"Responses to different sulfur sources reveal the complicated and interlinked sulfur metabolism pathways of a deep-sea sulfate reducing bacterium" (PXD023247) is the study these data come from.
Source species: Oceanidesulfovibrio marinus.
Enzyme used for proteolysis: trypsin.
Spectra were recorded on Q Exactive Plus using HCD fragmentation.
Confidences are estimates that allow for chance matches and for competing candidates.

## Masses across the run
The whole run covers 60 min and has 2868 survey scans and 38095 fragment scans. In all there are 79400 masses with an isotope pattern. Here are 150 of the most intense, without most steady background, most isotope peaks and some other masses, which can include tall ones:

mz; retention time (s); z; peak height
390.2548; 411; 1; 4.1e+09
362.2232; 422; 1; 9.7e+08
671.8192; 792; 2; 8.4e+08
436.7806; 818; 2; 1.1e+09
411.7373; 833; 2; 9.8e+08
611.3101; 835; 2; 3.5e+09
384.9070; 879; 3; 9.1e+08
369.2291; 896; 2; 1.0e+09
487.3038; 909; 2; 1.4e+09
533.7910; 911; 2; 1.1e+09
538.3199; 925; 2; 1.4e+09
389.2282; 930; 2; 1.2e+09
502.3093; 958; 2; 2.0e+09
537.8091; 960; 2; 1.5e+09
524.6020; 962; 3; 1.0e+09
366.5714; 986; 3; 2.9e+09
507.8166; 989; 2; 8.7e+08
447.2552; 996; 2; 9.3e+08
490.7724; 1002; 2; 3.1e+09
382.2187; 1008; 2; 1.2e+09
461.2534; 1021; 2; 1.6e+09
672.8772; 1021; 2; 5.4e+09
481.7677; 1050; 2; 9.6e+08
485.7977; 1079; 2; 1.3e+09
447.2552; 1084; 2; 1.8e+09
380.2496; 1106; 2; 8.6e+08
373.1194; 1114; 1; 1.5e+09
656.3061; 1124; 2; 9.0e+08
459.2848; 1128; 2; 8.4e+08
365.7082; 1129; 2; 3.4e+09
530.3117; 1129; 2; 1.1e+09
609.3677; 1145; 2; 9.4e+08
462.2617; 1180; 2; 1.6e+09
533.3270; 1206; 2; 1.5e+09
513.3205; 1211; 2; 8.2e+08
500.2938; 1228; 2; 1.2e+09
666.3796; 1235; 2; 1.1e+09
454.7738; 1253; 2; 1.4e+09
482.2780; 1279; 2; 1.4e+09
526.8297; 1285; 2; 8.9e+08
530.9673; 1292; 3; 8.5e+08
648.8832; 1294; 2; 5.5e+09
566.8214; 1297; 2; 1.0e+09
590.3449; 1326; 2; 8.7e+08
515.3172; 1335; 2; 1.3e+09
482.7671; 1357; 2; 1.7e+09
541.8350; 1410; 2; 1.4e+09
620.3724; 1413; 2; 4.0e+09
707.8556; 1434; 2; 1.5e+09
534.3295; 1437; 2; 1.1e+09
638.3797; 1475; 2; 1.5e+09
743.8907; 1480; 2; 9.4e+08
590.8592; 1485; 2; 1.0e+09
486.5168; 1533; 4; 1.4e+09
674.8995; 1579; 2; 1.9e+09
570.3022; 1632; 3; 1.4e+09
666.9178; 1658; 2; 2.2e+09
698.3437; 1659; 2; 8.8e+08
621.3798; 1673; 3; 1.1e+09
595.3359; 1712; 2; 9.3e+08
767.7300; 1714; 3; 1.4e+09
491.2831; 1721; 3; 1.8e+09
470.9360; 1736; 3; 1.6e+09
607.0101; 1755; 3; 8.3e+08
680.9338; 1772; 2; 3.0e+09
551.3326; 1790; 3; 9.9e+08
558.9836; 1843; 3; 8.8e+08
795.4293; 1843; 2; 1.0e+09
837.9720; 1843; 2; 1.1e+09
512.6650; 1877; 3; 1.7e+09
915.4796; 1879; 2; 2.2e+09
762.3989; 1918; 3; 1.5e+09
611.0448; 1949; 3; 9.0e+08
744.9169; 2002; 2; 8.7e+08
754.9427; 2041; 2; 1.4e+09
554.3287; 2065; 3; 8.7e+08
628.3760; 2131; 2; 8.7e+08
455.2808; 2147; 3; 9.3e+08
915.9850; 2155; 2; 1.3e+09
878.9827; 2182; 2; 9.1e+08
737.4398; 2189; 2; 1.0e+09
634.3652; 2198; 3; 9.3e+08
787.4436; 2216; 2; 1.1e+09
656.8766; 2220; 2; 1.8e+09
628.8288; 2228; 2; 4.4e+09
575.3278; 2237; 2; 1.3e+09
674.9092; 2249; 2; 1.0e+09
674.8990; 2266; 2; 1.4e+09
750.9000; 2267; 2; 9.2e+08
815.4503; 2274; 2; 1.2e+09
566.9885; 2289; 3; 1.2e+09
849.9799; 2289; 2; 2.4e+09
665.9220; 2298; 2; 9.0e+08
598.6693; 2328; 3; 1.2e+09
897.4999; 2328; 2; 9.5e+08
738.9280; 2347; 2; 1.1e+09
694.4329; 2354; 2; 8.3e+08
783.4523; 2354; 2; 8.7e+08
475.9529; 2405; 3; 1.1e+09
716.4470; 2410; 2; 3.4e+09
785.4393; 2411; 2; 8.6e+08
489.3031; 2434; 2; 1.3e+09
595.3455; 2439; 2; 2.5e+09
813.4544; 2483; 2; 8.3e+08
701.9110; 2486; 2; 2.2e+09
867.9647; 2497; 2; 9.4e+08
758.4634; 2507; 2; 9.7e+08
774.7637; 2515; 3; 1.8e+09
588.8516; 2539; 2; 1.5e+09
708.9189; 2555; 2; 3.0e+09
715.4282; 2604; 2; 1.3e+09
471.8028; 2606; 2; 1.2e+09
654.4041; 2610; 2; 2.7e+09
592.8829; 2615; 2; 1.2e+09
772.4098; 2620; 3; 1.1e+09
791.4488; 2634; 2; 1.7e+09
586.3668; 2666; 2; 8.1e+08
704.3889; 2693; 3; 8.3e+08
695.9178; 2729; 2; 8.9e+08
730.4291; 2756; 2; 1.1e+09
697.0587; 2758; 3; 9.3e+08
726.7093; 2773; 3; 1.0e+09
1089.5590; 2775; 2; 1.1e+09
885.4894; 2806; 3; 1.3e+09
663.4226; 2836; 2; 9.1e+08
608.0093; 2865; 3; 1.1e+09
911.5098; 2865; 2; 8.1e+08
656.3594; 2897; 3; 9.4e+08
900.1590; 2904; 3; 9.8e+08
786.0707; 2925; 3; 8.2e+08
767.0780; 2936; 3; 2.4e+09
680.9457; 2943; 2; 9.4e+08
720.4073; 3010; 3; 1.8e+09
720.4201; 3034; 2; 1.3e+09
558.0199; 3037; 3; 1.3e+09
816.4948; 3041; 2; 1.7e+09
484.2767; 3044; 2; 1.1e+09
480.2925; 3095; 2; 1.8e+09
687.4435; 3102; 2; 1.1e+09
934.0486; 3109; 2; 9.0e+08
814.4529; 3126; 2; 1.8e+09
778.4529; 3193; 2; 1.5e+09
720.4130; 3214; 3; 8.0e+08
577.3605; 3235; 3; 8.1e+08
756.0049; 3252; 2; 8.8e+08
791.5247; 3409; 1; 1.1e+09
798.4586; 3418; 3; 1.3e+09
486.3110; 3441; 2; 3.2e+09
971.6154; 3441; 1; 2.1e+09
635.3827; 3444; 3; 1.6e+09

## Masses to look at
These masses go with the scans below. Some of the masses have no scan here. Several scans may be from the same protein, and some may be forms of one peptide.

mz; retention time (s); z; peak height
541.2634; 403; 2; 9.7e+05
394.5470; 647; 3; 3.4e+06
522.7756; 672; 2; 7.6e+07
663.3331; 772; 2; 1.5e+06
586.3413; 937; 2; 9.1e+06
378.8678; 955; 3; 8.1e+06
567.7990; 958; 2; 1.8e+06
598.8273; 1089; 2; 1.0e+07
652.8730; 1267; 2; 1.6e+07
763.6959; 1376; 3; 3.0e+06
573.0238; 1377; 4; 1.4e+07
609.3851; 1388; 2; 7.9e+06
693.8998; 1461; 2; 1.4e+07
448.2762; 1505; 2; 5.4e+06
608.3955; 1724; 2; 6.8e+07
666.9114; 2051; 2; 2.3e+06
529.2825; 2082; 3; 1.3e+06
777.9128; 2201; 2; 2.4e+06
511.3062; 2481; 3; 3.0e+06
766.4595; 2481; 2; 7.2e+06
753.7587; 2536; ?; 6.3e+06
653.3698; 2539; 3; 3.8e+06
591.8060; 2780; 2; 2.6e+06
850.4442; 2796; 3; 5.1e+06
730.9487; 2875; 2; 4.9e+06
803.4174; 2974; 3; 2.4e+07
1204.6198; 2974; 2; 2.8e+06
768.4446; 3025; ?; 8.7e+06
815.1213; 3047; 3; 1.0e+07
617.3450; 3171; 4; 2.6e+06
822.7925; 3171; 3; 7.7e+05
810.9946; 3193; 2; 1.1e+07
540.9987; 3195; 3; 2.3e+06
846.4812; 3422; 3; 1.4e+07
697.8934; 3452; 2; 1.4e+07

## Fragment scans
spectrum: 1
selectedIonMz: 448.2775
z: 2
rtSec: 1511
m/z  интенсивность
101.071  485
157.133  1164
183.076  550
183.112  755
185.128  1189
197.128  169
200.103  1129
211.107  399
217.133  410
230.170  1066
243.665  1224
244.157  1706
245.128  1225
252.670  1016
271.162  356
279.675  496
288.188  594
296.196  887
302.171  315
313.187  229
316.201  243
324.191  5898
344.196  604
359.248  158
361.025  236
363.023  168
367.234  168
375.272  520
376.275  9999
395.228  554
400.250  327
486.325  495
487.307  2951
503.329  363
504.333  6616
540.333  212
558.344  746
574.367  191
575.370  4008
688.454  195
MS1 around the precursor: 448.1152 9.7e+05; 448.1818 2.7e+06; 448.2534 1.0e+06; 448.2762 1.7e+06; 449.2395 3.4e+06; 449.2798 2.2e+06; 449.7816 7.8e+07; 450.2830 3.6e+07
Potential peptides: no reliable match

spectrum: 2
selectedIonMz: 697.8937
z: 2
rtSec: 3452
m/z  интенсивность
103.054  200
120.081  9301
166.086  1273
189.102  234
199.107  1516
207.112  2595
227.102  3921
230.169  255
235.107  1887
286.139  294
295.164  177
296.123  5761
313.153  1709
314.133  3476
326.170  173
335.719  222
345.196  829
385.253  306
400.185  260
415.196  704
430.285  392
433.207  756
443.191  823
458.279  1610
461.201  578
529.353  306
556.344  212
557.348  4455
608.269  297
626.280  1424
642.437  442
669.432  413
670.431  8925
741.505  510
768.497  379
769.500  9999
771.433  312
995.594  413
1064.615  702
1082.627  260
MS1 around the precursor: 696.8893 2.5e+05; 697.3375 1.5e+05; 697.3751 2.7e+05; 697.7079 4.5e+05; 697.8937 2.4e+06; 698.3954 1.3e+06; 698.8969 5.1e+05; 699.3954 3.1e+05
Potential peptides:
1) (tmt)-DIVIVPESFF (confidence 99%)
Source protein: Polysaccharide export outer membrane protein (E8L03_20180, A0ABX6NK97)
Explained peaks: 120.081 immonium F; 166.086 y(1); 199.107 PE-28 internal; 207.112 SF-28 internal; 227.102 PE internal; 230.169 whole tag; 235.107 SF internal; 296.123 PES-18 internal; 313.153 y(2); 314.133 PES internal; 326.170 VPE internal; 345.196 b(1); 400.185 y(3); 430.285 a(2); 458.279 b(2); 461.201 PESF internal; 529.353 a(3); 557.348 b(3); 608.269 y(5)-18; 626.280 y(5); 642.437 a(4); 670.431 b(4); 741.505 a(5); 769.500 b(5); 995.594 b(7); 1064.615 b(8)-18; 1082.627 b(8)

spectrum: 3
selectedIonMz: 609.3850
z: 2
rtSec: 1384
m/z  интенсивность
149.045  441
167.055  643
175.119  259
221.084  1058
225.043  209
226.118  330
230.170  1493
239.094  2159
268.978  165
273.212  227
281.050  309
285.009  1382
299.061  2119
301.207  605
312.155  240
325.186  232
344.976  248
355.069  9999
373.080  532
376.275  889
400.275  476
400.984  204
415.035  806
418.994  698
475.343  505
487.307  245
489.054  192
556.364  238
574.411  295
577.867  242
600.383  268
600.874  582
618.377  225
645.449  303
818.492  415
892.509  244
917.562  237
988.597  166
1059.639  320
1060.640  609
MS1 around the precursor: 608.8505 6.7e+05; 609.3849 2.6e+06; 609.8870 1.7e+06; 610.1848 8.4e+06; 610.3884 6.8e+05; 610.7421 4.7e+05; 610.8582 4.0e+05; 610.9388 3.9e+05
Potential peptides: unidentified

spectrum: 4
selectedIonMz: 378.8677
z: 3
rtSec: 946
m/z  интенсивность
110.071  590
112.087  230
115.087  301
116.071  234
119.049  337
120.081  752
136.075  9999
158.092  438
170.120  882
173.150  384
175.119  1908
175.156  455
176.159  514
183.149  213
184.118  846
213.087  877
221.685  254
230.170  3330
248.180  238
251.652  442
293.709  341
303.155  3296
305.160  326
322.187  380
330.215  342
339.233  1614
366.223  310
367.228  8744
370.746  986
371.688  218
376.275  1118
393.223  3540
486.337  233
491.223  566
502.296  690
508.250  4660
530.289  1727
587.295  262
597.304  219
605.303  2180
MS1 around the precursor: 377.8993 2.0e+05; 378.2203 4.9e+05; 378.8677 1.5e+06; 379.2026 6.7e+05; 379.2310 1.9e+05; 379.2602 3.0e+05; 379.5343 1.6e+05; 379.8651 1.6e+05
Potential peptides:
1) (tmt)-HYPN(deam)AFR (confidence 99%)
Source protein: Cysteine hydrolase (DQK91_21775, A0A6P1Z9Q9)
Explained peaks: 110.071 immonium H; 112.087 immonium R-17; 120.081 immonium F; 136.075 immonium Y; 158.092 y(1)-17; 175.119 y(1); 184.118 b(1)^2+; 213.087 PN(deam) internal; 230.170 whole tag; 303.155 y(5)^2+; 305.160 y(2)-17; 322.187 y(2); 339.233 a(1); 367.228 b(1); 371.688 b(4)^2+; 393.223 y(3); 491.223 y(4)-17; 502.296 a(2); 508.250 y(4); 530.289 b(2); 605.303 y(5)

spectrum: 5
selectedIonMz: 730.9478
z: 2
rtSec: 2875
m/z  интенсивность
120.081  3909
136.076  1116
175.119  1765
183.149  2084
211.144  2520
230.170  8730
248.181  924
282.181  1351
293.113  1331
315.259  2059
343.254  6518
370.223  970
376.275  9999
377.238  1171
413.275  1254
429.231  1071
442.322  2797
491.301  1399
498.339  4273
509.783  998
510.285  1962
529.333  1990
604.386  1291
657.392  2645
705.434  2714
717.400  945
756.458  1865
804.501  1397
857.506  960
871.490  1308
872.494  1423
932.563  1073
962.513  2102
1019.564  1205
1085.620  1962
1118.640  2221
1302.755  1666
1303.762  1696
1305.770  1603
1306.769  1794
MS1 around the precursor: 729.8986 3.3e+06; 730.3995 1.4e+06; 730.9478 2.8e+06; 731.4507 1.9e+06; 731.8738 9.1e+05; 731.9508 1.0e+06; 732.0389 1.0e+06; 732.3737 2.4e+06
Potential peptides:
1) (tmt)-LWQVTLDK(tmt) (confidence 99%)
Source protein: Uncharacterized protein (DQK91_09635, A0A6P1ZHU5)
Explained peaks: 230.170 whole tag; 315.259 a(1); 343.254 b(1); 376.275 y(1); 429.231 VTLD internal; 491.301 y(2); 529.333 b(2); 604.386 y(3); 657.392 b(3); 705.434 y(4); 756.458 b(4); 804.501 y(5); 857.506 b(5); 932.563 y(6); 1085.620 b(7); 1118.640 y(7)

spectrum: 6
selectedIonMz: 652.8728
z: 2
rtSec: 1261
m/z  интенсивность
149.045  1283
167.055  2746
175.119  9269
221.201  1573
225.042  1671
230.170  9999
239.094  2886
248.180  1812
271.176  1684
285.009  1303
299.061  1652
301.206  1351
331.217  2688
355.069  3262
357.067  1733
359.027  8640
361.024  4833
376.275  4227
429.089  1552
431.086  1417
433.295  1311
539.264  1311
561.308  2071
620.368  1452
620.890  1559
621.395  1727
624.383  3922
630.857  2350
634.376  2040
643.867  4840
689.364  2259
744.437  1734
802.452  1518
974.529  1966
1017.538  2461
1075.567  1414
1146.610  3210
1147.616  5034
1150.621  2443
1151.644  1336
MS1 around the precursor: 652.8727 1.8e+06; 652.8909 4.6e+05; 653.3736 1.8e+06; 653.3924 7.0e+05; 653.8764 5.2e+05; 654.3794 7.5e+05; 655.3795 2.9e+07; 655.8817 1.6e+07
Potential peptides:
1) (tmt)-TTEQIGSAIR (confidence 99%)
Source protein: Polysaccharide export outer membrane protein (E8L03_20180, A0ABX6NK97)
Explained peaks: 175.119 y(1); 230.170 whole tag; 271.176 y(2)-17; 331.217 b(1); 561.308 b(3); 643.867 parent-18^2+; 689.364 b(4); 744.437 y(7); 802.452 b(5); 974.529 y(9); 1017.538 b(8)

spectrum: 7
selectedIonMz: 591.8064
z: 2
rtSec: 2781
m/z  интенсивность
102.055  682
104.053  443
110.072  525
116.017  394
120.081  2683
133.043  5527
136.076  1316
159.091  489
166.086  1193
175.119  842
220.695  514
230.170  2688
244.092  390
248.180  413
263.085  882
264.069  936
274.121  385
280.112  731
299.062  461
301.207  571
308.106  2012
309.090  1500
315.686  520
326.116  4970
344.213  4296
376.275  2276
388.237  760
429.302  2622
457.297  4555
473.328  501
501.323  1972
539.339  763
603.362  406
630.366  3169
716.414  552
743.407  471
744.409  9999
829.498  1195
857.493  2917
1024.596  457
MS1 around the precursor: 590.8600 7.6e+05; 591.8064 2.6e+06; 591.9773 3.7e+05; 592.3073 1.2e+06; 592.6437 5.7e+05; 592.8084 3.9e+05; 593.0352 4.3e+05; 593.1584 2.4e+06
Potential peptides:
1) (tmt)-ASLENIC(cam)F (confidence 99%)
Source protein: PAS domain S-box-containing protein/diguanylate cyclase (GGDEF) domain-containing protein (DQK91_08495, A0A6P1ZHG2)
Explained peaks: 102.055 immonium E; 120.081 immonium F; 133.043 immonium C(cam); 166.086 y(1); 230.170 whole tag; 244.092 EN internal; 274.121 IC(cam) internal; 301.207 b(1); 308.106 y(2)-18; 326.116 y(2); 388.237 b(2); 473.328 a(3); 501.323 b(3); 630.366 b(4); 716.414 a(5); 744.409 b(5); 829.498 a(6); 857.493 b(6)

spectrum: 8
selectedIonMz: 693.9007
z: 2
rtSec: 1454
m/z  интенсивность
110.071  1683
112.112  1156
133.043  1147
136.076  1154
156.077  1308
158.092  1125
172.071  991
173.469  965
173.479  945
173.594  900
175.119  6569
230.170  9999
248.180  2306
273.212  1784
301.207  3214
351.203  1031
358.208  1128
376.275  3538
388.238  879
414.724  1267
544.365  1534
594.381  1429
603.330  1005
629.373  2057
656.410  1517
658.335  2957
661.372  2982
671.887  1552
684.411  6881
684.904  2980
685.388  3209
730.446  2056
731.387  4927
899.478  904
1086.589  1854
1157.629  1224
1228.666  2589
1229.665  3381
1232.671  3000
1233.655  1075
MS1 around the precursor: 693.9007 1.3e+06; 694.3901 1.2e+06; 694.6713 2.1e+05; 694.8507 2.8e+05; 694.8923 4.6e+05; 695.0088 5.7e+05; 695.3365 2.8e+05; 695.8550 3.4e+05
Potential peptides:
1) (tmt)-ASNTQPALSLR (confidence 99%)
Source protein: Phosphomannomutase/phosphoglucomutase (E8L03_08310, A0ABX6NEE6)
Explained peaks: 158.092 y(1)-17; 175.119 y(1); 230.170 whole tag; 273.212 a(1); 301.207 b(1); 358.208 y(3)-17; 388.238 b(2); 603.330 b(4); 656.410 y(6); 685.388 parent-17^2+; 731.387 b(5); 899.478 b(7); 1086.589 y(10)

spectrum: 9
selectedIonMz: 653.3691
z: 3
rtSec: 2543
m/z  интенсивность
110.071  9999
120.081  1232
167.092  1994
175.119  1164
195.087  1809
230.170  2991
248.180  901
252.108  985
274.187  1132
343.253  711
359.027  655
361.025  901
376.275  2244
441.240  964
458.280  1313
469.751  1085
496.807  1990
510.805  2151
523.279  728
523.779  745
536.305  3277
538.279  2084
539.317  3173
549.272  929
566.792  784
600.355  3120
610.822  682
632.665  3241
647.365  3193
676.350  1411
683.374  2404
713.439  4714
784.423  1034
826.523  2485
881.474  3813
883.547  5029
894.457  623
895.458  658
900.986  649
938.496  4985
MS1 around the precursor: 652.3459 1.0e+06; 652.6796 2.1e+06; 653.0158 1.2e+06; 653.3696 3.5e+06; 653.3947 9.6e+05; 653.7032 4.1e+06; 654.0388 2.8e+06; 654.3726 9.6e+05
Potential peptides:
1) (tmt)-LN(deam)AALIGHGPTFC(cam)K(tmt) (confidence 99%)
Source protein: M18 family aminopeptidase (E8L03_10840, A0ABX6NFK7)
Explained peaks: 110.071 immonium H; 120.081 immonium F; 167.092 GH-28 internal; 195.087 GH internal; 230.170 whole tag; 252.108 GHG internal; 343.253 b(1); 376.275 y(1); 441.240 y(5)^2+; 458.280 b(2); 469.751 y(6)^2+; 510.805 b(8)^2+; 536.305 y(2); 538.279 y(7)^2+; 539.317 b(9)^2+; 566.792 y(8)^2+; 600.355 b(4); 647.365 parent-18^3+; 683.374 y(3); 713.439 b(5); 784.423 y(4); 826.523 b(6); 881.474 y(5); 883.547 b(7); 938.496 y(6)

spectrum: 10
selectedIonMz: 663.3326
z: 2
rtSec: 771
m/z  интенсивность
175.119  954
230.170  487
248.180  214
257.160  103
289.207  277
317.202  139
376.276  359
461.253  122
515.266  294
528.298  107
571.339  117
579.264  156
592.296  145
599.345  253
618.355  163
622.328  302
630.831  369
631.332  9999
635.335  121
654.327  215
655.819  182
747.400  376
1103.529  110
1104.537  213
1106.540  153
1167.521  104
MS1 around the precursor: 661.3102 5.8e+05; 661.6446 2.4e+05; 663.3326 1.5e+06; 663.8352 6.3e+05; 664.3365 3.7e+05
Potential peptides:
1) (tmt)-SM(ox)DEVSSAVR (confidence 90%)
Source protein: HAMP domain-containing protein (E8L03_08065, A0ABX6NGQ5)
Explained peaks: 175.119 y(1); 230.170 whole tag; 257.160 y(2)-17; 289.207 a(1); 317.202 b(1); 515.266 b(3)-64; 579.264 b(3); 618.355 y(6); 631.332 parent-64^2+; 654.327 parent-18^2+; 747.400 y(7)

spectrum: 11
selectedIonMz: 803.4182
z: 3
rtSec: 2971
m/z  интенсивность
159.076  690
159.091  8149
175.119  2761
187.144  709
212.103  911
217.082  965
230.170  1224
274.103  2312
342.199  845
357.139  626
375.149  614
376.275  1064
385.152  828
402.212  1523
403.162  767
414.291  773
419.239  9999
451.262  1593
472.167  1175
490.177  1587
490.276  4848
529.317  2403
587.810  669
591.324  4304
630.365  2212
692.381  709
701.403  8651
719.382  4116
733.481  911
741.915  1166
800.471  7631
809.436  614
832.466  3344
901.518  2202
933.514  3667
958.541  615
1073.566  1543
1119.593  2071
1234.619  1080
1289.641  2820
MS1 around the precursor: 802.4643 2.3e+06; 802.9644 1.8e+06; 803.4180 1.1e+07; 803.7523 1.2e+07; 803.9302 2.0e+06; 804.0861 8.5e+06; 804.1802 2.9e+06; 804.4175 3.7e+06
Potential peptides:
1) (tmt)-ALDTAVTGDTDWTLQTAPFR (confidence 99%)
Source protein: CBM11 domain-containing protein (E8L03_17885, A0ABX6NKD5)
Explained peaks: 159.076 TG internal; 159.091 immonium W; 175.119 y(1); 217.082 DT internal; 230.170 whole tag; 274.103 TGD internal; 375.149 TGDT internal; 385.152 TDW-18 internal; 402.212 y(3)-17; 403.162 TDW internal; 414.291 b(2); 419.239 y(3); 490.276 y(4); 529.317 b(3); 591.324 y(5); 630.365 b(4); 701.403 b(5); 719.382 y(6); 800.471 b(6); 832.466 y(7); 901.518 b(7); 933.514 y(8); 958.541 b(8); 1073.566 b(9); 1119.593 y(9); 1234.619 y(10); 1289.641 b(11)

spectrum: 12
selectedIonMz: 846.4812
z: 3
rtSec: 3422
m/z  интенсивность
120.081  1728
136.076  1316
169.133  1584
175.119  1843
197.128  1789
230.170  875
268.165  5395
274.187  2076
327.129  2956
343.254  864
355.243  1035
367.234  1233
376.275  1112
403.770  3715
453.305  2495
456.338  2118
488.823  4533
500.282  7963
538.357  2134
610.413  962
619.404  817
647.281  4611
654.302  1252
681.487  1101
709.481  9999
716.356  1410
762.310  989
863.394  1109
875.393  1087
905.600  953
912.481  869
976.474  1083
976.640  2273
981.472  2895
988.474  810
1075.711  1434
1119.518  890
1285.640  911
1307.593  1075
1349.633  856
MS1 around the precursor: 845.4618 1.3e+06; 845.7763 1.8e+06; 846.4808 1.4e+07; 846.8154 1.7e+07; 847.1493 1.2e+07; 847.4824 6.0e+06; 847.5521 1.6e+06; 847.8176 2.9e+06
Potential peptides:
1) (tmt)-ILPGVPVAVLTNSALM(ox)TDPEVR (confidence 99%)
Source protein: Radical SAM protein (E8L03_17120, A0ABX6NIX3)
Explained peaks: 169.133 VP-28 internal; 175.119 y(1); 197.128 VP internal; 230.170 whole tag; 268.165 LPG internal; 274.187 y(2); 343.254 b(1); 367.234 LPGV internal; 456.338 b(2); 500.282 y(4); 610.413 b(4); 681.487 a(5); 709.481 b(5); 716.356 y(6); 863.394 y(7); 905.600 b(7); 912.481 y(8)-64; 976.474 y(8); 976.640 b(8); 1075.711 b(9); 1285.640 y(12)-64; 1349.633 y(12)

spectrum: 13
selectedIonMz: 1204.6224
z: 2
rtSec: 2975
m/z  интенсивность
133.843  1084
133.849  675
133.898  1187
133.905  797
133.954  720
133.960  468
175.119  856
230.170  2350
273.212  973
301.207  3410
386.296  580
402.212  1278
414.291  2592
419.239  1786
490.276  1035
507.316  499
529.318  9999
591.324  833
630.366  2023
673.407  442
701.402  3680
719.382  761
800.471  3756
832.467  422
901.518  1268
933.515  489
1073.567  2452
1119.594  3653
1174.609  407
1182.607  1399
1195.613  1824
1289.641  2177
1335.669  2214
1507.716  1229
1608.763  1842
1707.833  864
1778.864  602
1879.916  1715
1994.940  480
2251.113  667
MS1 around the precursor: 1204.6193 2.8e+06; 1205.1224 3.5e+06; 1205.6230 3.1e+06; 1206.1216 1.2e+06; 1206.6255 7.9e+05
The same neutral mass as scan 11, at another charge and at about the same time. Shared peaks include scan 11's y(1), y(3), y(4), y(5), y(6), y(7), y(8) and y(9).
Potential peptides:
1) (tmt)-ALDTAVTGDTDWTLQTAPFR (confidence 99%)
Source protein: CBM11 domain-containing protein (E8L03_17885, A0ABX6NKD5)
Explained peaks: 175.119 y(1); 230.170 whole tag; 273.212 a(1); 301.207 b(1); 386.296 a(2); 402.212 y(3)-17; 414.291 b(2); 419.239 y(3); 490.276 y(4); 529.318 b(3); 591.324 y(5); 630.366 b(4); 673.407 a(5); 701.402 b(5); 719.382 y(6); 800.471 b(6); 832.467 y(7); 901.518 b(7); 933.515 y(8); 1073.567 b(9); 1119.594 y(9); 1174.609 b(10); 1195.613 parent-18^2+; 1289.641 b(11); 1335.669 y(11); 1507.716 y(13); 1608.763 y(14); 1707.833 y(15); 1778.864 y(16); 1879.916 y(17); 1994.940 y(18)

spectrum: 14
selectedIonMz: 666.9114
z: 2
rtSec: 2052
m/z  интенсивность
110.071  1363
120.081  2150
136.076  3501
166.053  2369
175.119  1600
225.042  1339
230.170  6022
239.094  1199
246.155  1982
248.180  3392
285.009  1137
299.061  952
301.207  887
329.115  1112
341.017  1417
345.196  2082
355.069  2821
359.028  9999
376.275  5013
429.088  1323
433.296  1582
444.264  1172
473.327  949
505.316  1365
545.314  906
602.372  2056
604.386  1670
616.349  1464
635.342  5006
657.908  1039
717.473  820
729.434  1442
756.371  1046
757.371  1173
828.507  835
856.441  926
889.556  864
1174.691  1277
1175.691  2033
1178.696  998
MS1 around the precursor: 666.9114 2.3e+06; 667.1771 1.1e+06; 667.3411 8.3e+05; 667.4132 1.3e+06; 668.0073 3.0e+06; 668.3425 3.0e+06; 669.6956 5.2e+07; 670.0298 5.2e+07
Potential peptides:
1) (tmt)-DVTAIVEK(tmt) (confidence 99%)
Source protein: HAMP domain-containing protein (E8L03_08065, A0ABX6NGQ5)
Explained peaks: 230.170 whole tag; 345.196 b(1); 376.275 y(1); 444.264 b(2); 505.316 y(2); 545.314 b(3); 604.386 y(3); 616.349 b(4); 657.908 parent-18^2+; 717.473 y(4); 729.434 b(5); 828.507 b(6); 889.556 y(6)

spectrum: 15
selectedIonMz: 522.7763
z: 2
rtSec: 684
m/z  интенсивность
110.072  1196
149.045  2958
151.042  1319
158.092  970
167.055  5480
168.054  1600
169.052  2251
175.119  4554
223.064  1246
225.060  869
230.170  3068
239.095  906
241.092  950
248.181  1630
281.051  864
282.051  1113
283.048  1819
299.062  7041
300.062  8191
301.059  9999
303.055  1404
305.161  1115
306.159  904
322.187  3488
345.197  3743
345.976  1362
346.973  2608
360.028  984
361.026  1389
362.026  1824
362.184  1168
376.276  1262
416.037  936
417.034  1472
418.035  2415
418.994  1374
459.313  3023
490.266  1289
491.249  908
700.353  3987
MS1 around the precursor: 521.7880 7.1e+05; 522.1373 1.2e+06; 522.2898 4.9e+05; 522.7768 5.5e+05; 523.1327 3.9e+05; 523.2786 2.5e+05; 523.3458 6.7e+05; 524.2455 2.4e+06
Potential peptides:
1) (tmt)-DPSHGFR (confidence 95%)
Source protein: M18 family aminopeptidase (E8L03_10840, A0ABX6NFK7)
Explained peaks: 110.072 immonium H; 158.092 y(1)-17; 175.119 y(1); 230.170 whole tag; 305.161 y(2)-17; 322.187 y(2); 345.197 b(1); 362.184 b(5)^2+; 700.353 y(6)

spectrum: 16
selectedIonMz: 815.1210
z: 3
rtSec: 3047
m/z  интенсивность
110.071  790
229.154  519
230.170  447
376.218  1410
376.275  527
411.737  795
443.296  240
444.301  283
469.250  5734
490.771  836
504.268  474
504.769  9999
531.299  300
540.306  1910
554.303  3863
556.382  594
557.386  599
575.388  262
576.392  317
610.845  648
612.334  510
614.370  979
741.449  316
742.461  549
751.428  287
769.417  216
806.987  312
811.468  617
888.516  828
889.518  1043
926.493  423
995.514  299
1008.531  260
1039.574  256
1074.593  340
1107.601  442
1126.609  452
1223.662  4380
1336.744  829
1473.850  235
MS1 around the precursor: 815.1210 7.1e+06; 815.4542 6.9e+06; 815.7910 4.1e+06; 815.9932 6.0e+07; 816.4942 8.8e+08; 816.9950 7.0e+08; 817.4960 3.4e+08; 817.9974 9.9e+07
Potential peptides:
1) (tmt)-AELAHADAVLPSLDSLRPEPL (confidence 99%)
Source protein: Radical SAM protein (E8L03_17120, A0ABX6NIX3)
Explained peaks: 110.071 immonium H; 229.154 y(2); 230.170 whole tag; 376.218 b(5)^2+; 411.737 b(6)^2+; 469.250 b(7)^2+; 504.769 b(8)^2+; 554.303 b(9)^2+; 610.845 b(10)^2+; 612.334 y(11)^2+; 614.370 b(4); 751.428 b(5); 811.468 y(7); 926.493 y(8); 1008.531 b(8); 1039.574 y(9); 1107.601 b(9); 1126.609 y(10); 1223.662 y(11); 1336.744 y(12)

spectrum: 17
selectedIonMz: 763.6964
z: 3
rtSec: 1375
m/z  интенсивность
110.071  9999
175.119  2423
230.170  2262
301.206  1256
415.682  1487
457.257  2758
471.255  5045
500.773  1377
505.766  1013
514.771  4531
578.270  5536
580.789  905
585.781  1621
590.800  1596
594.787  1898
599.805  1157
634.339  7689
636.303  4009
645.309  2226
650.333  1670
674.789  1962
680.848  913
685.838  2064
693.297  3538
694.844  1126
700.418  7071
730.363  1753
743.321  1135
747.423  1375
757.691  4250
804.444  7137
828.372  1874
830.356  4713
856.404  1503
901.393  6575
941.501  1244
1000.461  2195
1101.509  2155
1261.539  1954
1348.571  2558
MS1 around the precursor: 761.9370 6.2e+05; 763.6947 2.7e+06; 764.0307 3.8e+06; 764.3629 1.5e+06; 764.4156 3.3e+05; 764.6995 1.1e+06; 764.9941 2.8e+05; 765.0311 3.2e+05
Potential peptides:
1) (tmt)-AAFDLGHSC(cam)TVAHDAC(cam)ATR (confidence 99%)
Source protein: Cysteine hydrolase (DQK91_21775, A0A6P1Z9Q9)
Explained peaks: 110.071 immonium H; 175.119 y(1); 230.170 whole tag; 301.206 b(1); 415.682 y(7)^2+; 471.255 b(7)^2+; 505.766 b(8)-18^2+; 514.771 b(8)^2+; 578.270 y(5); 585.781 b(9)-18^2+; 594.787 b(9)^2+; 634.339 b(4); 636.303 b(10)-18^2+; 645.309 b(10)^2+; 674.789 y(12)^2+; 685.838 b(11)-18^2+; 693.297 y(6); 694.844 b(11)^2+; 730.363 b(12)^2+; 743.321 y(13)^2+; 747.423 b(5); 757.691 parent-18^3+; 804.444 b(6); 828.372 y(15)^2+; 830.356 y(7); 856.404 b(14)^2+; 901.393 y(8); 941.501 b(7); 1000.461 y(9); 1101.509 y(10); 1261.539 y(11); 1348.571 y(12)

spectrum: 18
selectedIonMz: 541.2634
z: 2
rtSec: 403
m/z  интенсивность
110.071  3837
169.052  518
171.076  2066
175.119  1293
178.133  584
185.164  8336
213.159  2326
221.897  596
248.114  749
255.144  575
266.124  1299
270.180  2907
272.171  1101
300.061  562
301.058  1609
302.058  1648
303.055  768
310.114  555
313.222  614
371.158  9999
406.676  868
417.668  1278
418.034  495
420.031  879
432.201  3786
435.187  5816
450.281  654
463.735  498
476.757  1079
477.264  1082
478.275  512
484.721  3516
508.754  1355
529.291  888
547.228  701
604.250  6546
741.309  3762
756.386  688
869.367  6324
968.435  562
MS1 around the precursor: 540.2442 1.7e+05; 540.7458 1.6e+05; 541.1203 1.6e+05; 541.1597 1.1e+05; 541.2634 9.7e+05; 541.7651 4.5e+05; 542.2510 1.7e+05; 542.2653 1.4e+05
Potential peptides:
1) LVGAHGDC(cam)PR (confidence 99%)
Source protein: M18 family aminopeptidase (E8L03_10840, A0ABX6NFK7)
Explained peaks: 110.071 immonium H; 175.119 y(1); 185.164 a(2); 213.159 b(2); 255.144 y(2)-17; 266.124 GAH internal; 270.180 b(3); 272.171 y(2); 310.114 HGD internal; 371.158 y(6)^2+; 406.676 y(7)^2+; 432.201 y(3); 435.187 y(8)^2+; 450.281 a(5); 478.275 b(5); 484.721 y(9)^2+; 547.228 y(4); 604.250 y(5); 741.309 y(6); 869.367 y(8); 968.435 y(9)

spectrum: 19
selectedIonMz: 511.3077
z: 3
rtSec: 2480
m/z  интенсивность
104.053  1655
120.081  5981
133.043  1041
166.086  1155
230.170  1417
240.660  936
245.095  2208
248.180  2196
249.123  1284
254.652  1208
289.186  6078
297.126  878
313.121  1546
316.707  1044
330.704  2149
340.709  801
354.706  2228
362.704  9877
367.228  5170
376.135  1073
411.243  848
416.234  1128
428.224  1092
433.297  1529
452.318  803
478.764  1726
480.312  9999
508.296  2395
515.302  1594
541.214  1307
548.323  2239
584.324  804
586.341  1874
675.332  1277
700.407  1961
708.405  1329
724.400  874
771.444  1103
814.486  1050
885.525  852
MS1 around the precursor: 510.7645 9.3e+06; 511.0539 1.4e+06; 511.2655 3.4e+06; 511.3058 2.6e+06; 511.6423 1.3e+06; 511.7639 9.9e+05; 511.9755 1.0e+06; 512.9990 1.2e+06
Potential peptides:
1) (tmt)-IGVSLDAVDGK(tmt) (confidence 90%)
Source protein: 1-(5-phosphoribosyl)-5-[(5-phosphoribosylamino)methylideneamino] imidazole-4-carboxamide isomerase (hisA, A0A6P1ZFK2)
Explained peaks: 230.170 whole tag; 433.297 y(2); 548.323 y(3); 586.341 y(10)-18^2+; 700.407 y(5)-18; 814.486 b(6); 885.525 b(7)

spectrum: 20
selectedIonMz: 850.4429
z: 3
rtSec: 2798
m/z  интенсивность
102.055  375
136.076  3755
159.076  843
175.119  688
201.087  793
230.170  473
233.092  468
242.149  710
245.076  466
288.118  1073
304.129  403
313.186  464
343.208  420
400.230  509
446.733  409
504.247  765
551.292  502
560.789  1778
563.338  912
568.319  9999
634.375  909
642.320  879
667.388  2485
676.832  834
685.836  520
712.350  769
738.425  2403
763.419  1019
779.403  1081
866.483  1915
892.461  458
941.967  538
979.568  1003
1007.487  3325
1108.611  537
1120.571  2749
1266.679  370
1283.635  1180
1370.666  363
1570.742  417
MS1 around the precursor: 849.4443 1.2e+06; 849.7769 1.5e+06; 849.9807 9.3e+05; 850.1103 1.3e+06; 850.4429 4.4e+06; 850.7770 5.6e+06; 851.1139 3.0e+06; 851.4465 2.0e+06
Potential peptides:
1) (tmt)-YGIAEEDLYSAELQAVPAGPAR (confidence 99%)
Source protein: M18 family aminopeptidase (E8L03_10840, A0ABX6NFK7)
Explained peaks: 102.055 immonium E; 136.076 immonium Y; 159.076 SA internal; 175.119 y(1); 201.087 AE internal; 230.170 whole tag; 242.149 LQ internal; 245.076 ED internal; 288.118 SAE internal; 313.186 LQA internal; 343.208 y(3); 400.230 y(4); 551.292 y(6)-17; 563.338 b(3); 568.319 y(6); 634.375 b(4); 667.388 y(7); 738.425 y(8); 763.419 b(5); 866.483 y(9); 892.461 b(6); 979.568 y(10); 1007.487 b(7); 1108.611 y(11); 1120.571 b(8); 1266.679 y(13); 1283.635 b(9); 1370.666 b(10); 1570.742 b(12)

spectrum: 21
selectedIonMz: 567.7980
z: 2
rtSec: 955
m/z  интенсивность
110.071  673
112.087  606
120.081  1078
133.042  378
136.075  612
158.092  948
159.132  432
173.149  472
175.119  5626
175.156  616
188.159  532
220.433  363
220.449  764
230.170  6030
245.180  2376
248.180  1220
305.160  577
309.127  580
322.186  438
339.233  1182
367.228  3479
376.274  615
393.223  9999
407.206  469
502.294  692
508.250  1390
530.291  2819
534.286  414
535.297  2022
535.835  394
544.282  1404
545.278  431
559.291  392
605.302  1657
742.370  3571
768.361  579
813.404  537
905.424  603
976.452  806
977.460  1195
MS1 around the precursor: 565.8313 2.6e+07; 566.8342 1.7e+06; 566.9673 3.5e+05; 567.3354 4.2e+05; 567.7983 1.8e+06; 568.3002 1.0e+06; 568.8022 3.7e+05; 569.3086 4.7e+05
The same neutral mass as scan 4, at another charge and at about the same time. The peaks in common include that scan's b(1), b(2), y(1), y(2), y(3), y(4) and y(5).
Potential peptides:
1) (tmt)-HYPN(deam)AFR (confidence 99%)
Source protein: Cysteine hydrolase (DQK91_21775, A0A6P1Z9Q9)
Explained peaks: 110.071 immonium H; 112.087 immonium R-17; 120.081 immonium F; 136.075 immonium Y; 158.092 y(1)-17; 175.119 y(1); 230.170 whole tag; 305.160 y(2)-17; 322.186 y(2); 339.233 a(1); 367.228 b(1); 393.223 y(3); 407.206 b(5)^2+; 502.294 a(2); 508.250 y(4); 530.291 b(2); 605.302 y(5); 742.370 b(4); 768.361 y(6); 813.404 b(5)

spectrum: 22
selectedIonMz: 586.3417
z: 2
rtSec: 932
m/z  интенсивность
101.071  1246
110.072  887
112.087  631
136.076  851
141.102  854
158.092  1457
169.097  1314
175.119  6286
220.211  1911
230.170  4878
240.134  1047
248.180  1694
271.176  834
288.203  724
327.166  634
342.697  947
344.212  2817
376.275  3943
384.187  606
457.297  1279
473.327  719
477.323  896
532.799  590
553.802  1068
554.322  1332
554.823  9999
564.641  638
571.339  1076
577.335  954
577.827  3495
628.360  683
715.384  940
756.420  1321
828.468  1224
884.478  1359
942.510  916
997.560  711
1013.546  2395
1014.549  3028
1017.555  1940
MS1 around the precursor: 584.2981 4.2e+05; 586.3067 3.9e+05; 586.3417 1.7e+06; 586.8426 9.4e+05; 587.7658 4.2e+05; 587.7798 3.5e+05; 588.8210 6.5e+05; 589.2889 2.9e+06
Potential peptides:
1) (tmt)-NLNGQQLR (confidence 99%)
Source protein: HAMP domain-containing protein (E8L03_08065, A0ABX6NGQ5)
Explained peaks: 101.071 immonium Q; 112.087 immonium R-17; 158.092 y(1)-17; 175.119 y(1); 230.170 whole tag; 271.176 y(2)-17; 288.203 y(2); 344.212 b(1); 457.297 b(2); 571.339 b(3); 577.335 parent-18^2+; 577.827 parent-17^2+; 628.360 b(4); 715.384 y(6); 756.420 b(5); 828.468 y(7); 884.478 b(6); 997.560 b(7)

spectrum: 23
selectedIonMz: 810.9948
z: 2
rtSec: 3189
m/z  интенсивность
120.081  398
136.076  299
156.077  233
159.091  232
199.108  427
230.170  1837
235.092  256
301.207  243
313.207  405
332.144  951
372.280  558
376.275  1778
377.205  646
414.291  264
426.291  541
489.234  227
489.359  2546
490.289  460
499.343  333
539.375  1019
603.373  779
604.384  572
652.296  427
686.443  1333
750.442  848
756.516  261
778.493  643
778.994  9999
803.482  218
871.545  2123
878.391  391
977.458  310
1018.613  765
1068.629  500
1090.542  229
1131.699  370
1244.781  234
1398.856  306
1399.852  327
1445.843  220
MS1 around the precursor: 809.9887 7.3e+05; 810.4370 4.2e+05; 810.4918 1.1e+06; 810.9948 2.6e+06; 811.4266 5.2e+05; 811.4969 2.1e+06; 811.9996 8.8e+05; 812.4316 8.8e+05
Potential peptides:
1) (tmt)-M(ox)ILFPAVDIK(tmt) (confidence 99%)
Source protein: 1-(5-phosphoribosyl)-5-[(5-phosphoribosylamino)methylideneamino] imidazole-4-carboxamide isomerase (hisA, A0A6P1ZFK2)
Explained peaks: 120.081 immonium F; 230.170 whole tag; 376.275 y(1); 377.205 b(1); 426.291 b(2)-64; 489.359 y(2); 490.289 b(2); 539.375 b(3)-64; 603.373 b(3); 604.384 y(3); 686.443 b(4)-64; 750.442 b(4); 778.994 parent-64^2+; 871.545 y(6); 1018.613 y(7); 1068.629 b(8)-64; 1131.699 y(8); 1244.781 y(9)

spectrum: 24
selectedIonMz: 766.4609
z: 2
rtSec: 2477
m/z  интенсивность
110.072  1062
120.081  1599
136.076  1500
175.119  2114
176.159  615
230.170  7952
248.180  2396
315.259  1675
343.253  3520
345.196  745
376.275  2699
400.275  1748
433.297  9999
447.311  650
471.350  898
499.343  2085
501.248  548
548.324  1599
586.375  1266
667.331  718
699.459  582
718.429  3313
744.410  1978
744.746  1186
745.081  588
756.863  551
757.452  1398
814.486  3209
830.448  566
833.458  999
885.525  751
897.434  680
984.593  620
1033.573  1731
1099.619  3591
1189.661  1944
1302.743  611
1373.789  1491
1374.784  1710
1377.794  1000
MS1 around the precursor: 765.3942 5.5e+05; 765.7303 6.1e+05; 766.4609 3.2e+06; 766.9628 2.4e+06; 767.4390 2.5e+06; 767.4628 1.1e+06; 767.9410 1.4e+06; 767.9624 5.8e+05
The same neutral mass as scan 19, in a different charge state and at about the same time. The peaks in common include that scan's b(6), b(7), y(2) and y(3).
Potential peptides:
1) (tmt)-IGVSLDAVDGK(tmt) (confidence 99%)
Source protein: 1-(5-phosphoribosyl)-5-[(5-phosphoribosylamino)methylideneamino] imidazole-4-carboxamide isomerase (hisA, A0A6P1ZFK2)
Explained peaks: 230.170 whole tag; 315.259 a(1); 343.253 b(1); 376.275 y(1); 400.275 b(2); 433.297 y(2); 471.350 a(3); 499.343 b(3); 548.324 y(3); 586.375 b(4); 699.459 b(5); 718.429 y(5); 757.452 parent-18^2+; 814.486 b(6); 833.458 y(6); 885.525 b(7); 984.593 b(8); 1033.573 y(8); 1099.619 b(9); 1189.661 y(10)

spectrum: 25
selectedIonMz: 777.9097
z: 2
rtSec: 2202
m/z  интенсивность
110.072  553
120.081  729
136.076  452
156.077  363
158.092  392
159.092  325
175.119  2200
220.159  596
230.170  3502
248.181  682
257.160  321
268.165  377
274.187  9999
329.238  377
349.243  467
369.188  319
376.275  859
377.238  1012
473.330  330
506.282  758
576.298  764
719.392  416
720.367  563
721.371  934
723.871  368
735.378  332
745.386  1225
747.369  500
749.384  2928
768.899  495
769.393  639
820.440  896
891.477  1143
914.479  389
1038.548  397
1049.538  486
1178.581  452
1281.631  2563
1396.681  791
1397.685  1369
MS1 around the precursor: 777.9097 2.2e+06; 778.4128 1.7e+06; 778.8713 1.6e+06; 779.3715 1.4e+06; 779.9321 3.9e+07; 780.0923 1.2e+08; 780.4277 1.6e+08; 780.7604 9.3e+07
Potential peptides:
1) (tmt)-FETNVAFQDVR (confidence 99%)
Source protein: Copper resistance protein B (E8L03_02420, A0ABX6NBX4)
Explained peaks: 120.081 immonium F; 158.092 y(1)-17; 175.119 y(1); 230.170 whole tag; 257.160 y(2)-17; 274.187 y(2); 349.243 a(1); 377.238 b(1); 506.282 b(2); 721.371 b(4); 735.378 y(6); 768.899 parent-18^2+; 769.393 parent-17^2+; 820.440 b(5); 891.477 b(6); 1038.548 b(7); 1049.538 y(9); 1178.581 y(10); 1281.631 b(9)

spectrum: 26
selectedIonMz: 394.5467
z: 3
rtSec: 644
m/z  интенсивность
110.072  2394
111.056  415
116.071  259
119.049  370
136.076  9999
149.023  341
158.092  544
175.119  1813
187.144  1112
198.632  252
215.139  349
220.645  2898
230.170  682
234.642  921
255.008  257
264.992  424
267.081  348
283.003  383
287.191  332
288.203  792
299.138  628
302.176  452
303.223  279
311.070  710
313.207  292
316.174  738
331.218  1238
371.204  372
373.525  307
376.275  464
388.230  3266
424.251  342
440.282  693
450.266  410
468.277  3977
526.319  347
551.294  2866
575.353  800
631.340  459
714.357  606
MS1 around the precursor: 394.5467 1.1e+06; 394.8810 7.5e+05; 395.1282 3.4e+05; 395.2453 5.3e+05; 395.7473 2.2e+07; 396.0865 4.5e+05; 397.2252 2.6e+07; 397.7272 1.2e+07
Potential peptides:
1) (tmt)-THYYGGVR (confidence 99%)
Source protein: M18 family aminopeptidase (E8L03_10840, A0ABX6NFK7)
Explained peaks: 110.072 immonium H; 136.076 immonium Y; 158.092 y(1)-17; 175.119 y(1); 230.170 whole tag; 234.642 b(2)^2+; 303.223 a(1); 316.174 b(3)^2+; 331.218 b(1); 371.204 y(4)-17; 388.230 y(4); 440.282 a(2); 450.266 b(2)-18; 468.277 b(2); 551.294 y(5); 631.340 b(3); 714.357 y(6)

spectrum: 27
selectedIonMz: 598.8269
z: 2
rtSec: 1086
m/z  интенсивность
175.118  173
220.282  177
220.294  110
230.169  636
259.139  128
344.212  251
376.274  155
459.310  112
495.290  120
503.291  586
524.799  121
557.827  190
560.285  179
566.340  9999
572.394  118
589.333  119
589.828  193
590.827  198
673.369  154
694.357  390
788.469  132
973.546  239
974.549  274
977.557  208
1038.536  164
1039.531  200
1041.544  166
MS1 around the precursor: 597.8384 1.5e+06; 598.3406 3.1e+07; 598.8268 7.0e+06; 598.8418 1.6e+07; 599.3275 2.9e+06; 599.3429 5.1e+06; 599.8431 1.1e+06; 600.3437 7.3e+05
Potential peptides:
1) (tmt)-SYVDAGVTR (confidence 90%)
Source protein: 1-(5-phosphoribosyl)-5-[(5-phosphoribosylamino)methylideneamino] imidazole-4-carboxamide isomerase (hisA, A0A6P1ZFK2)
Explained peaks: 175.118 y(1); 230.169 whole tag; 259.139 y(2)-17; 503.291 y(5); 589.828 parent-18^2+; 694.357 b(4)

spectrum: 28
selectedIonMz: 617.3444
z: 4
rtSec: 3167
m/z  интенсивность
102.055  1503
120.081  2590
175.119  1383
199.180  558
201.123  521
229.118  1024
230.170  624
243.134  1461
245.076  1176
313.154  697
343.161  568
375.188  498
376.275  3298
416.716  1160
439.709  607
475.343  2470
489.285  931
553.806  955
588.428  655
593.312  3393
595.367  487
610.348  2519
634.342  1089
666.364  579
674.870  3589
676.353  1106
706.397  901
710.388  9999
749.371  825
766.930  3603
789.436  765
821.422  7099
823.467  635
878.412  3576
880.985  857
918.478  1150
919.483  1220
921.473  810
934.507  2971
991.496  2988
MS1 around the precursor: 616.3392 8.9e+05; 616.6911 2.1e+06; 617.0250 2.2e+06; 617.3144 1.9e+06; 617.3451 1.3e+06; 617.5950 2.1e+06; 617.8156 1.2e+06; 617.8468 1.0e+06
Potential peptides:
1) (tmt)-FSEIDLLAELERPEHAVLR (confidence 99%)
Source protein: Crp/Fnr family transcriptional regulator (E8L03_07470, A0ABX6NDU6)
Explained peaks: 102.055 immonium E; 120.081 immonium F; 175.119 y(1); 201.123 ID-28 internal; 229.118 ID internal; 230.170 whole tag; 243.134 EI internal; 489.285 y(8)^2+; 553.806 y(9)^2+; 593.312 b(3); 595.367 y(5); 610.348 y(10)^2+; 674.870 y(11)^2+; 706.397 b(4); 710.388 y(12)^2+; 766.930 y(13)^2+; 821.422 b(5); 880.985 y(15)^2+; 934.507 b(6)

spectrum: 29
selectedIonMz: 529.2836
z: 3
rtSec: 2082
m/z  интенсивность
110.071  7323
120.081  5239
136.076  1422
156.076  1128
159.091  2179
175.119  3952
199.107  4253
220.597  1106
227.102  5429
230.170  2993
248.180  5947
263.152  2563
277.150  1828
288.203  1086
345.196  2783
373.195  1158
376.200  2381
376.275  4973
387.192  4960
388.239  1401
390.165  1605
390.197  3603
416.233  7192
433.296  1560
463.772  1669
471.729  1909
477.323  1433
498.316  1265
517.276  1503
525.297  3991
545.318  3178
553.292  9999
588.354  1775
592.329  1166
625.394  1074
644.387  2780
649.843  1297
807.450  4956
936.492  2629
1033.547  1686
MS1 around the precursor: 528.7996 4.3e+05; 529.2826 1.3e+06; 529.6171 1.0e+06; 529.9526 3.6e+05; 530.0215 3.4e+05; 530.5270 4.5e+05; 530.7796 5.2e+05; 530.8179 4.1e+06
Potential peptides:
1) (tmt)-DAHPEYVAWLR (confidence 99%)
Source protein: M18 family aminopeptidase (E8L03_10840, A0ABX6NFK7)
Explained peaks: 110.071 immonium H; 136.076 immonium Y; 159.091 immonium W; 175.119 y(1); 199.107 PE-28 internal; 227.102 PE internal; 230.170 whole tag; 277.150 b(3)^2+; 288.203 y(2); 345.196 b(1); 388.239 a(2); 390.165 PEY internal; 390.197 b(5)^2+; 416.233 b(2); 471.729 b(6)^2+; 517.276 y(8)^2+; 525.297 a(3); 545.318 y(4); 553.292 b(3); 644.387 y(5); 807.450 y(6); 936.492 y(7); 1033.547 y(8)

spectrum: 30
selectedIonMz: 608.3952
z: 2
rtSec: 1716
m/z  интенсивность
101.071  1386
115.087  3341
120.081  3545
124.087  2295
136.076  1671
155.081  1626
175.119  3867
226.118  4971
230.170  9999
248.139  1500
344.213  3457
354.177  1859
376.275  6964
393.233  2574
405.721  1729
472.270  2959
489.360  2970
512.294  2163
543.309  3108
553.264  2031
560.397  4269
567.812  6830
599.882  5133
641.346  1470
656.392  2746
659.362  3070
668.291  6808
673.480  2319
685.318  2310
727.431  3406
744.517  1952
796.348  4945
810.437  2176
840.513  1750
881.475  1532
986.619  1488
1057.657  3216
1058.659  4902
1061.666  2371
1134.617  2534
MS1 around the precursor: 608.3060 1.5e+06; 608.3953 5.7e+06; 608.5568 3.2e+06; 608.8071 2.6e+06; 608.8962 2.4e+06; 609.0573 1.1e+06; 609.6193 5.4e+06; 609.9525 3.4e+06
Potential peptides:
1) (tmt)-NQALALK(tmt) (confidence 99%)
Source protein: HAMP domain-containing protein (E8L03_08065, A0ABX6NGQ5)
Explained peaks: 101.071 immonium Q; 230.170 whole tag; 344.213 b(1); 376.275 y(1); 472.270 b(2); 489.360 y(2); 543.309 b(3); 560.397 y(3); 599.882 parent-17^2+; 656.392 b(4); 673.480 y(4); 727.431 b(5); 744.517 y(5); 840.513 b(6)

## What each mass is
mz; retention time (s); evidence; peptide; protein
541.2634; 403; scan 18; LVGAHGDC(cam)PR; M18 family aminopeptidase (A0ABX6NFK7)
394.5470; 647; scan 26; (tmt)-THYYGGVR; M18 family aminopeptidase (A0ABX6NFK7)
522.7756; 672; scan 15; (tmt)-DPSHGFR; M18 family aminopeptidase (A0ABX6NFK7)
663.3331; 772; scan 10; (tmt)-SM(ox)DEVSSAVR; HAMP domain-containing protein (A0ABX6NGQ5)
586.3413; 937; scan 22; (tmt)-NLNGQQLR; HAMP domain-containing protein (A0ABX6NGQ5)
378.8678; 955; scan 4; (tmt)-HYPN(deam)AFR; Cysteine hydrolase (A0A6P1Z9Q9)
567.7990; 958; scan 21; (tmt)-HYPN(deam)AFR; Cysteine hydrolase (A0A6P1Z9Q9)
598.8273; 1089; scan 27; (tmt)-SYVDAGVTR; hisA
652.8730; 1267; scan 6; (tmt)-TTEQIGSAIR; Polysaccharide export outer membrane protein (A0ABX6NK97)
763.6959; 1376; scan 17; (tmt)-AAFDLGHSC(cam)TVAHDAC(cam)ATR; Cysteine hydrolase (A0A6P1Z9Q9)
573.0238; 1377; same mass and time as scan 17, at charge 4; (tmt)-AAFDLGHSC(cam)TVAHDAC(cam)ATR; Cysteine hydrolase (A0A6P1Z9Q9)
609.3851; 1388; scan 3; unassigned; -
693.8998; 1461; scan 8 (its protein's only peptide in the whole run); (tmt)-ASNTQPALSLR; Phosphomannomutase/phosphoglucomutase (A0ABX6NEE6) (rests on one peptide)
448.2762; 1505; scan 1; unassigned; -
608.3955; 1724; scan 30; (tmt)-NQALALK(tmt); HAMP domain-containing protein (A0ABX6NGQ5)
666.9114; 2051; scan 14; (tmt)-DVTAIVEK(tmt); HAMP domain-containing protein (A0ABX6NGQ5)
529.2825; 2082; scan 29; (tmt)-DAHPEYVAWLR; M18 family aminopeptidase (A0ABX6NFK7)
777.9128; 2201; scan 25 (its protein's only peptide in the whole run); (tmt)-FETNVAFQDVR; Copper resistance protein B (A0ABX6NBX4) (rests on one peptide)
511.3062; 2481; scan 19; (tmt)-IGVSLDAVDGK(tmt); hisA
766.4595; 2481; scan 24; (tmt)-IGVSLDAVDGK(tmt); hisA
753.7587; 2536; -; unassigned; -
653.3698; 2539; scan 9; (tmt)-LN(deam)AALIGHGPTFC(cam)K(tmt); M18 family aminopeptidase (A0ABX6NFK7)
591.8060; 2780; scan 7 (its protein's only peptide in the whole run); (tmt)-ASLENIC(cam)F; PAS domain S-box-containing protein/diguanylate cyclase (GGDEF) domain-containing protein (A0A6P1ZHG2) (rests on one peptide)
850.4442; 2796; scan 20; (tmt)-YGIAEEDLYSAELQAVPAGPAR; M18 family aminopeptidase (A0ABX6NFK7)
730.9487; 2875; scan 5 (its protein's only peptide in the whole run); (tmt)-LWQVTLDK(tmt); Uncharacterized protein (A0A6P1ZHU5) (rests on one peptide)
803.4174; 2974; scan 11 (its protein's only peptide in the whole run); (tmt)-ALDTAVTGDTDWTLQTAPFR; CBM11 domain-containing protein (A0ABX6NKD5) (rests on one peptide)
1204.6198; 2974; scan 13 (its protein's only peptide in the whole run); (tmt)-ALDTAVTGDTDWTLQTAPFR; CBM11 domain-containing protein (A0ABX6NKD5) (rests on one peptide)
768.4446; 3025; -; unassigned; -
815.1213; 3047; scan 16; (tmt)-AELAHADAVLPSLDSLRPEPL; Radical SAM protein (A0ABX6NIX3)
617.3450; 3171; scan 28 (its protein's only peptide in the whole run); (tmt)-FSEIDLLAELERPEHAVLR; Crp/Fnr family transcriptional regulator (A0ABX6NDU6) (rests on one peptide)
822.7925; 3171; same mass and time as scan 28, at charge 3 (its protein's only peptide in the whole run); (tmt)-FSEIDLLAELERPEHAVLR; Crp/Fnr family transcriptional regulator (A0ABX6NDU6) (rests on one peptide)
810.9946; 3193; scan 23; (tmt)-M(ox)ILFPAVDIK(tmt); hisA
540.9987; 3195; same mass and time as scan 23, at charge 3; (tmt)-M(ox)ILFPAVDIK(tmt); hisA
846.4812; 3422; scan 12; (tmt)-ILPGVPVAVLTNSALM(ox)TDPEVR; Radical SAM protein (A0ABX6NIX3)
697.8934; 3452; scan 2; (tmt)-DIVIVPESFF; Polysaccharide export outer membrane protein (A0ABX6NK97)

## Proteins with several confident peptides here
- Scans 2 and 6: 2 peptides of Polysaccharide export outer membrane protein (E8L03_20180, A0ABX6NK97). These scans cover residues 150-159 and 351-360 of its 360 residues.
- Scans 4, 17 and 21: 2 peptides of Cysteine hydrolase (DQK91_21775, A0A6P1Z9Q9). These scans cover residues 90-96 and 129-147 of its 186 residues.
- Scans 9, 15, 18, 20, 26 and 29: 6 peptides of M18 family aminopeptidase (E8L03_10840, A0ABX6NFK7). These scans cover residues 86-102, 121-128, 239-260, 367-380 and 392-402 of its 474 residues.
- Scans 10, 14, 22 and 30: 4 peptides of HAMP domain-containing protein (E8L03_08065, A0ABX6NGQ5). These scans cover residues 114-121, 511-518, 622-628 and 784-793 of its 808 residues.
- Scans 12 and 16: 2 peptides of Radical SAM protein (E8L03_17120, A0ABX6NIX3). These scans cover residues 100-142 of its 329 residues.
- Scans 19, 23, 24 and 27: 3 peptides of 1-(5-phosphoribosyl)-5-[(5-phosphoribosylamino)methylideneamino] imidazole-4-carboxamide isomerase (hisA, A0A6P1ZFK2). These scans cover residues 1-10, 95-103 and 128-138 of its 247 residues.